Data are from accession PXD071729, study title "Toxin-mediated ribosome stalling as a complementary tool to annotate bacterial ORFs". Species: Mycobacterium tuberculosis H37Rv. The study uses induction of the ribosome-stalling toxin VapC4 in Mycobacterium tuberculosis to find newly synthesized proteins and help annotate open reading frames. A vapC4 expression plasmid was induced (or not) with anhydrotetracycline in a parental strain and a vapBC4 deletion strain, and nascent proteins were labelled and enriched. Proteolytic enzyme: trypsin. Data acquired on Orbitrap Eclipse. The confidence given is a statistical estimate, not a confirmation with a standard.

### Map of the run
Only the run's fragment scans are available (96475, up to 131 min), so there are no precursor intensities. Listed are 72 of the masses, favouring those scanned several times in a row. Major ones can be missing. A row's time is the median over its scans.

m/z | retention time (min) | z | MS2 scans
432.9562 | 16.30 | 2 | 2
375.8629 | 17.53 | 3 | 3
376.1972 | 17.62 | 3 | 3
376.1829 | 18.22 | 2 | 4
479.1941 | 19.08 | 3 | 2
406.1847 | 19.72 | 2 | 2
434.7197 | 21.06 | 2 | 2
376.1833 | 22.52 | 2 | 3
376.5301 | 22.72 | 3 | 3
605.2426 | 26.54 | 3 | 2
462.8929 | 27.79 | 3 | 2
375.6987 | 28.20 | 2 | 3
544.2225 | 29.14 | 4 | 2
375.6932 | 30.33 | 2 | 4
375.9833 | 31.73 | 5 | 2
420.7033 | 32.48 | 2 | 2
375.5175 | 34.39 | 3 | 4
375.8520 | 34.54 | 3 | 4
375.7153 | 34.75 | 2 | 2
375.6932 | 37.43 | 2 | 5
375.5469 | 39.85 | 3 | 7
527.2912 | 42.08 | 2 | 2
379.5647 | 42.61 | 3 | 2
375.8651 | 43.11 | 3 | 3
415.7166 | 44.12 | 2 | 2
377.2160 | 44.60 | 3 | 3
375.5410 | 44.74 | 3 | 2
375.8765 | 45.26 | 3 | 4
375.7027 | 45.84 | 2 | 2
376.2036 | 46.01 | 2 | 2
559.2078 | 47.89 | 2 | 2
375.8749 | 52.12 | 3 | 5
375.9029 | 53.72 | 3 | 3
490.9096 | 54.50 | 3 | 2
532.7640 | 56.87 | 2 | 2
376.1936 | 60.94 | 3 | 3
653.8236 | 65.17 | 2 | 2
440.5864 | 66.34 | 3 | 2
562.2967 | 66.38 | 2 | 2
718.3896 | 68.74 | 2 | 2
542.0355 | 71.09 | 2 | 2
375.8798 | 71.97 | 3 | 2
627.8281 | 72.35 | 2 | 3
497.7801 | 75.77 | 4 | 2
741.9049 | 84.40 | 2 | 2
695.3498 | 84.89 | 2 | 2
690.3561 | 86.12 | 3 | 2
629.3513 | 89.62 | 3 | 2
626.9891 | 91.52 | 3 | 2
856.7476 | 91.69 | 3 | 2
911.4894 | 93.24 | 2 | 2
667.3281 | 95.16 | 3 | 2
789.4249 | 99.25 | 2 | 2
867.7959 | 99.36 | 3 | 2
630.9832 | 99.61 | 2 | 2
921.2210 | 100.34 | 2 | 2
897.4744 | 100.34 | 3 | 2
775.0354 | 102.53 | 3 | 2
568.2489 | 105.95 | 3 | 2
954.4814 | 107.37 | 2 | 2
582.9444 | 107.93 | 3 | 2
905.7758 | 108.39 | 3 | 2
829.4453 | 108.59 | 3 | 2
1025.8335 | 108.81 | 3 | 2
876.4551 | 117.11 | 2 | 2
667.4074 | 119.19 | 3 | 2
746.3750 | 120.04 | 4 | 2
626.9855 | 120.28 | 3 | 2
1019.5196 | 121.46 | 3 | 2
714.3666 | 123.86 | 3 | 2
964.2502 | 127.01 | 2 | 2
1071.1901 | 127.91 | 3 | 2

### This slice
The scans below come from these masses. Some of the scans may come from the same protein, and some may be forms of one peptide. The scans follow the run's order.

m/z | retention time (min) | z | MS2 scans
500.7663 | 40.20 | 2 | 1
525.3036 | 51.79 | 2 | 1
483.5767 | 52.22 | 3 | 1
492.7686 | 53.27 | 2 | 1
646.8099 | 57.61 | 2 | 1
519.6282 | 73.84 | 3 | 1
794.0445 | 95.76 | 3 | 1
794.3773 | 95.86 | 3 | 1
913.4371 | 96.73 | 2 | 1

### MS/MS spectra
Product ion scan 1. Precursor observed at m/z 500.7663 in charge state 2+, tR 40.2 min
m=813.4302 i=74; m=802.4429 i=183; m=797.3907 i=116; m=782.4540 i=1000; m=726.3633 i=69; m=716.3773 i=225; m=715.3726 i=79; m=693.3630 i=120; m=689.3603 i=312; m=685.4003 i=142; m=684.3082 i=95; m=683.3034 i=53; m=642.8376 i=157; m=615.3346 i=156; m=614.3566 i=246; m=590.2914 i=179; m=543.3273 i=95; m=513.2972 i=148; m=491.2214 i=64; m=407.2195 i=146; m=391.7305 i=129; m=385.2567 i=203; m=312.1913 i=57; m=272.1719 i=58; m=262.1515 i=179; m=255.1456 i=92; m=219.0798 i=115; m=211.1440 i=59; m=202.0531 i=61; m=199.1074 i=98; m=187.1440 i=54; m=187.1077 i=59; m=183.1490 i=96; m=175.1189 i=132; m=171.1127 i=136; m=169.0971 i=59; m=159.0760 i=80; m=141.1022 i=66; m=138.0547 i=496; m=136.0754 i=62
Putative peptide: AM[+15.9949]PAATGIPR
Estimated confidence: 0.99
Annotation: y1 = 175.1189, b2 = 219.0798, y2-17 = 255.1456, y2 = 272.1719, y3 = 385.2567, y8^2 = 391.7305, y5 = 543.3273, y7 = 685.4003, y8 = 782.4540
Probably mixed in: TPIVVNDSR/2 at m/z 500.78, with b2 = 199.1074, y2 = 262.1515, b3 = 312.1913, y4 = 491.2214, y5 = 590.2914, y6 = 689.3603, y7 = 802.4429

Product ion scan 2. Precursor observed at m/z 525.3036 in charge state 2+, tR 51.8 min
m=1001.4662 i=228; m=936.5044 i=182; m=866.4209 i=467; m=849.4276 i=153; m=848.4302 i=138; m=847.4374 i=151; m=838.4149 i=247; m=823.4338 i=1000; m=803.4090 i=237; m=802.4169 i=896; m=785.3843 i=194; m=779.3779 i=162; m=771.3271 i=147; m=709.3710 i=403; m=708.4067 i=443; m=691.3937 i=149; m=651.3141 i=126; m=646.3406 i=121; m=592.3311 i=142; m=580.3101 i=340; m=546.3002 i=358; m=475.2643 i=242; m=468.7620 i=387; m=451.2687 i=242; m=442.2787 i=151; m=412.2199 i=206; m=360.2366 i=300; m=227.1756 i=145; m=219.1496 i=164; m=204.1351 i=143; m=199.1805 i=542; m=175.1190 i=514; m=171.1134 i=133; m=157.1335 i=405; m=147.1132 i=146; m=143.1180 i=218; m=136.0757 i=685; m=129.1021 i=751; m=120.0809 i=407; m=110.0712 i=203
Putative peptide: LLDKEYLR
Estimated confidence: 0.99
Annotation: imm Y = 136.0757, y1 = 175.1190, a2 = 199.1805, b2 = 227.1756, y6^2 = 412.2199, y3 = 451.2687, y7^2 = 468.7620, y4 = 580.3101, y5 = 708.4067, y6 = 823.4338

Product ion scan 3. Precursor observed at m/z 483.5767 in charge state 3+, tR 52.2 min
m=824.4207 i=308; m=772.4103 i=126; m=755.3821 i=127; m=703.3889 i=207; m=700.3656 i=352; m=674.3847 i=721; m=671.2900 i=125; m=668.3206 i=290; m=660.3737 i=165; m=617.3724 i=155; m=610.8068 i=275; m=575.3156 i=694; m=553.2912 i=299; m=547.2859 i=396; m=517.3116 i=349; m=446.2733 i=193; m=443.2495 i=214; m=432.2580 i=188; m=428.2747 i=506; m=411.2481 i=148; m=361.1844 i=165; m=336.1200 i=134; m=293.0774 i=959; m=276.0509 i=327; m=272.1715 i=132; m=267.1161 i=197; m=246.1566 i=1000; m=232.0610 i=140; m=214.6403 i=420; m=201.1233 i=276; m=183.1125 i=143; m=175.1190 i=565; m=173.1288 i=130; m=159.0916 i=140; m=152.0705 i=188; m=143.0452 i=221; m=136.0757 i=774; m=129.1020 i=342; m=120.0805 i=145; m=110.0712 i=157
Putative peptide: LDDGYLAASDPRR
Estimated confidence: 0.99
Annotation: imm Y = 136.0757, y1 = 175.1190, a2 = 201.1233, y3^2 = 214.6403, DGY internal = 336.1200, y3-17 = 411.2481, y3 = 428.2747, y8^2 = 443.2495, y10^2 = 553.2912, y11^2 = 610.8068, y12^2 = 668.3206, y7-17 = 755.3821, y7 = 772.4103

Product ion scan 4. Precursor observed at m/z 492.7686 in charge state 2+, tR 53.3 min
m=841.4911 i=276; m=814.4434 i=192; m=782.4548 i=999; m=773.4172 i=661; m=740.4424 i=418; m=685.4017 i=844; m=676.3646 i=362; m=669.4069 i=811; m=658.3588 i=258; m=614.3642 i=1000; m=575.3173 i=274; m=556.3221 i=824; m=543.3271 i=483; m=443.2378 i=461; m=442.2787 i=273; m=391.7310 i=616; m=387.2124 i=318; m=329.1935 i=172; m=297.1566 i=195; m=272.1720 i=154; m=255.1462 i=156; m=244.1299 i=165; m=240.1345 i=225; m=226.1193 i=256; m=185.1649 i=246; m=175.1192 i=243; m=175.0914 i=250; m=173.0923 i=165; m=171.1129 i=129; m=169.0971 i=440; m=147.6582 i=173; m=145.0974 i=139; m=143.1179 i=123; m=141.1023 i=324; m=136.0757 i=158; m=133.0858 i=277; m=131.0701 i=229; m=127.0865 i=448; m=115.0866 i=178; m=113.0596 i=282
Against scan 1, this peptide measures about 16.00 Da lighter. Shared peaks include scan 1's y1, y2, y5, y7, y8 and y8^2.
Putative peptide: AMPAATGIPR
Estimated confidence: 0.99
Annotation: a2 = 175.0914, y1 = 175.1192, PAA internal = 240.1345, y2-17 = 255.1462, y2 = 272.1720, y8^2 = 391.7310, y4 = 442.2787, y5 = 543.3271, y6 = 614.3642, y7 = 685.4017, y8 = 782.4548
Probably mixed in: AATALLNGPR/2 at m/z 492.29, with b3 = 244.1299, y3 = 329.1935, y4 = 443.2378, y5 = 556.3221, y6 = 669.4069, y7 = 740.4424, y8 = 841.4911

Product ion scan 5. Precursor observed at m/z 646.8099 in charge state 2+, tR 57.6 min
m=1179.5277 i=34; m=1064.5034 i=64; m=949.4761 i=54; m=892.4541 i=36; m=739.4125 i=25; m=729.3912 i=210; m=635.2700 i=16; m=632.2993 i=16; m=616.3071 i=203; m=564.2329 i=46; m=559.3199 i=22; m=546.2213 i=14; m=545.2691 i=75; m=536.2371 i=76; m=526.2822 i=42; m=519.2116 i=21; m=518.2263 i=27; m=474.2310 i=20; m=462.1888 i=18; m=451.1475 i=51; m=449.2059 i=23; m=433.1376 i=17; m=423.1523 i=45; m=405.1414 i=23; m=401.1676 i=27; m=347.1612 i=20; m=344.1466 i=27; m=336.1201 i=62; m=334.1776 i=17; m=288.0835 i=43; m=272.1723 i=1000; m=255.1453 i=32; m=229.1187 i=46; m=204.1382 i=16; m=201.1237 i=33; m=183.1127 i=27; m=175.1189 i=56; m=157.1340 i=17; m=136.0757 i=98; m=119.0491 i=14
Relative to scan 3, this peptide measures about 156.10 Da lighter. Recurring here: scan 3's y1. Moved by the same mass: scan 3's y3 to 272.1723 (y2 here), y7 to 616.3071 (y6 here).
Putative peptide: LDDGYLAASDPR
Estimated confidence: 0.99
Annotation: imm Y = 136.0757, y1 = 175.1189, a2 = 201.1237, b2 = 229.1187, y2-17 = 255.1453, y2 = 272.1723, DDG internal = 288.0835, GYL internal = 334.1776, DGY internal = 336.1201, b3 = 344.1466, b4 = 401.1676, DGYL internal = 449.2059, DDGY internal = 451.1475, y4 = 474.2310, a5 = 536.2371, y5 = 545.2691, b5-18 = 546.2213, b5 = 564.2329, y6 = 616.3071, y7 = 729.3912, y8 = 892.4541, y9 = 949.4761, y10 = 1064.5034, y11 = 1179.5277

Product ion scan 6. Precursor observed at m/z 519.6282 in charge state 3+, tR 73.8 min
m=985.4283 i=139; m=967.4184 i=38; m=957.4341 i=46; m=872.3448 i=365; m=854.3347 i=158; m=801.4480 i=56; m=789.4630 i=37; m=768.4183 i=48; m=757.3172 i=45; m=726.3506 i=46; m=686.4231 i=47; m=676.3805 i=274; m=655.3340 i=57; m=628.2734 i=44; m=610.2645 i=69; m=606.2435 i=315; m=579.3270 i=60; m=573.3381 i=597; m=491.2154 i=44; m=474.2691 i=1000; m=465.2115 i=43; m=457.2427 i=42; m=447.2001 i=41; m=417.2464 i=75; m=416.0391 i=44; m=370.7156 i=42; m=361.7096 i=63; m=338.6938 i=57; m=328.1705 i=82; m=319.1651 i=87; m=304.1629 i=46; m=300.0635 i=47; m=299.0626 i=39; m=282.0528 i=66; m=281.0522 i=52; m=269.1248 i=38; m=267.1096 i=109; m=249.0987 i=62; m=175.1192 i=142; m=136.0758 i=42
Putative peptide: RPYHTIIPGFVTR
Estimated confidence: 0.90
Annotation: imm Y = 136.0758, y1 = 175.1192, b5-18^2 = 319.1651, b5^2 = 328.1705, y6^2 = 338.6938, y5 = 579.3270, b5 = 655.3340, y6 = 676.3805, b6 = 768.4183, y7 = 789.4630
Probably mixed in: EHPTYEDIVGLER/3 at m/z 519.92, with b2 = 267.1096, y2 = 304.1629, y3 = 417.2464, b4 = 465.2115, y4 = 474.2691, y5 = 573.3381, b5 = 628.2734, y6 = 686.4231, b6 = 757.3172, y7 = 801.4480, b7 = 872.3448, b8 = 985.4283

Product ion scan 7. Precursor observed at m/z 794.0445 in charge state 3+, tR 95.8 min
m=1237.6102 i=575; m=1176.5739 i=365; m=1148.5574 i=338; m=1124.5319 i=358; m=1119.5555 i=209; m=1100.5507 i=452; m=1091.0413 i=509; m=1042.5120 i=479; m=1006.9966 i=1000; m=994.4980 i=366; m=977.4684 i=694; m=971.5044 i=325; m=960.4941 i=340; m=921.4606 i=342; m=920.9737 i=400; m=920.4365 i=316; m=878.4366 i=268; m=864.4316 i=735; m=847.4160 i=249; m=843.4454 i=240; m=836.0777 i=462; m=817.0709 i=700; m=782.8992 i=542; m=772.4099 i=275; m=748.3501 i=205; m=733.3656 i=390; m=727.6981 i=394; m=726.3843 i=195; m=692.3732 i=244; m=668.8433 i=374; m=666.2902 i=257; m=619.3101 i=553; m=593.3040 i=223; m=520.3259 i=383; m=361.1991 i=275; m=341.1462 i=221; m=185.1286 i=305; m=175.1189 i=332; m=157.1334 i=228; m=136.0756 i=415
Putative peptide: GHDLVAVADYSQFGSC[+57.0215]QAIWR
Estimated confidence: 0.90
Annotation: imm Y = 136.0756, y1 = 175.1189, y2 = 361.1991, b6 = 593.3040, b7 = 692.3732, b9 = 878.4366, y7 = 920.4365, y8 = 977.4684, y9 = 1124.5319
Probably mixed in: LAAQGEVGPGGGPAGDLYVEVHEQAHDVFVR/4 at m/z 794.40, with b2 = 185.1286, y4 = 520.3259, y6 = 772.4099, y7 = 843.4454, y8 = 971.5044, b12 = 994.4980, y9 = 1100.5507, y10 = 1237.6102

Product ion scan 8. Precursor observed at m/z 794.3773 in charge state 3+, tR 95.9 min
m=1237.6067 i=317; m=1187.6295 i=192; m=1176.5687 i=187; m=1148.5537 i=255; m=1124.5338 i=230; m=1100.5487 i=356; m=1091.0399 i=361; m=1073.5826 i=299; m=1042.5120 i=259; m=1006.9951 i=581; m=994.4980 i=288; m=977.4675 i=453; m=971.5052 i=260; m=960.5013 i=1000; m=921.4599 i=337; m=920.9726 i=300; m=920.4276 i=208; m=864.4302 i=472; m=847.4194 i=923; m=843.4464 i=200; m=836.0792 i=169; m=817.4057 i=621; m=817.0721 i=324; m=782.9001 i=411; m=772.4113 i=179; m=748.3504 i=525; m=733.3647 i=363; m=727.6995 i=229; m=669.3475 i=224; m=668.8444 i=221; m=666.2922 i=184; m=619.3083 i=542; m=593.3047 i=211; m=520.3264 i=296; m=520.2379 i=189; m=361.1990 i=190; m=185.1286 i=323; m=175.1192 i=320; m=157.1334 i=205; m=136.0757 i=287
Putative peptide: GHDLVAVADYSQFGSC[+57.0215]QAIWR selected as M+1
Estimated confidence: 0.90
Annotation: imm Y = 136.0757, y1 = 175.1192, y2 = 361.1990, b6 = 593.3047, y8 = 977.4675, y9 = 1124.5338

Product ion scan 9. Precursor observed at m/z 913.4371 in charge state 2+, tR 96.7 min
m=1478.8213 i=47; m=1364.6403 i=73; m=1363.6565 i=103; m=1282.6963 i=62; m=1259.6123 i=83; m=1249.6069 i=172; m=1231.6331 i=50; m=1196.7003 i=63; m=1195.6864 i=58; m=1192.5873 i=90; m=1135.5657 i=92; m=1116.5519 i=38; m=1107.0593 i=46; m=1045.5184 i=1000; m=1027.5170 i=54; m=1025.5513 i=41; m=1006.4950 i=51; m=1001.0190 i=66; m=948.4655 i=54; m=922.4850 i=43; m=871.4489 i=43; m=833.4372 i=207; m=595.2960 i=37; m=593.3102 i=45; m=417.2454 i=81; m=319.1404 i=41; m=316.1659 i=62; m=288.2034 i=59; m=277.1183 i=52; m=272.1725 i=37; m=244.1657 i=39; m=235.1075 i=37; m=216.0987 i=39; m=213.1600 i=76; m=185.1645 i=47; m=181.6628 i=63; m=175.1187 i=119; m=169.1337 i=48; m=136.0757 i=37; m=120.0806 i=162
Putative peptide: VSFENGFPDSTLDELR
Estimated confidence: 0.99
Annotation: imm F = 120.0806, y1 = 175.1187, SF internal = 235.1075, FE internal = 277.1183, y2 = 288.2034, b3-18 = 316.1659, NGF internal = 319.1404, y3 = 417.2454, y7 = 833.4372, y8 = 948.4655, y9 = 1045.5184, y10 = 1192.5873, y11 = 1249.6069, y12 = 1363.6565
Probably mixed in: VRDTNTGAETTLPVTGVFVAIGHEPR/3 at m/z 913.15, with y2 = 272.1725, y5 = 595.2960, y9 = 1025.5513, y12 = 1282.6963, y14 = 1478.8213

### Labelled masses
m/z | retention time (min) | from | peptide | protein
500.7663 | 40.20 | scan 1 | AM[+15.9949]PAATGIPR | ggtA
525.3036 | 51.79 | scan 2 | LLDKEYLR | ggtA
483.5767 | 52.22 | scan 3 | LDDGYLAASDPRR | ggtA
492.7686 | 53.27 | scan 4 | AMPAATGIPR | ggtA
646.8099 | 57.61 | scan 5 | LDDGYLAASDPR | ggtA
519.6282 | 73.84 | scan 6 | RPYHTIIPGFVTR | ggtA
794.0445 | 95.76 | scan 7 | GHDLVAVADYSQFGSC[+57.0215]QAIWR | ggtA
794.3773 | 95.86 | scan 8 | GHDLVAVADYSQFGSC[+57.0215]QAIWR selected as M+1 | ggtA
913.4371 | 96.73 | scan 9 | VSFENGFPDSTLDELR | ggtA

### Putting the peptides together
- Scans 1, 2, 3, 4, 5, 6, 7, 8 and 9: 7 peptides of Glutathione hydrolase proenzyme (ggtA, A0ABD4PUR2). These scans cover residues 318-325, 336-345, 406-418, 469-484 and 487-520 of its 527 residues.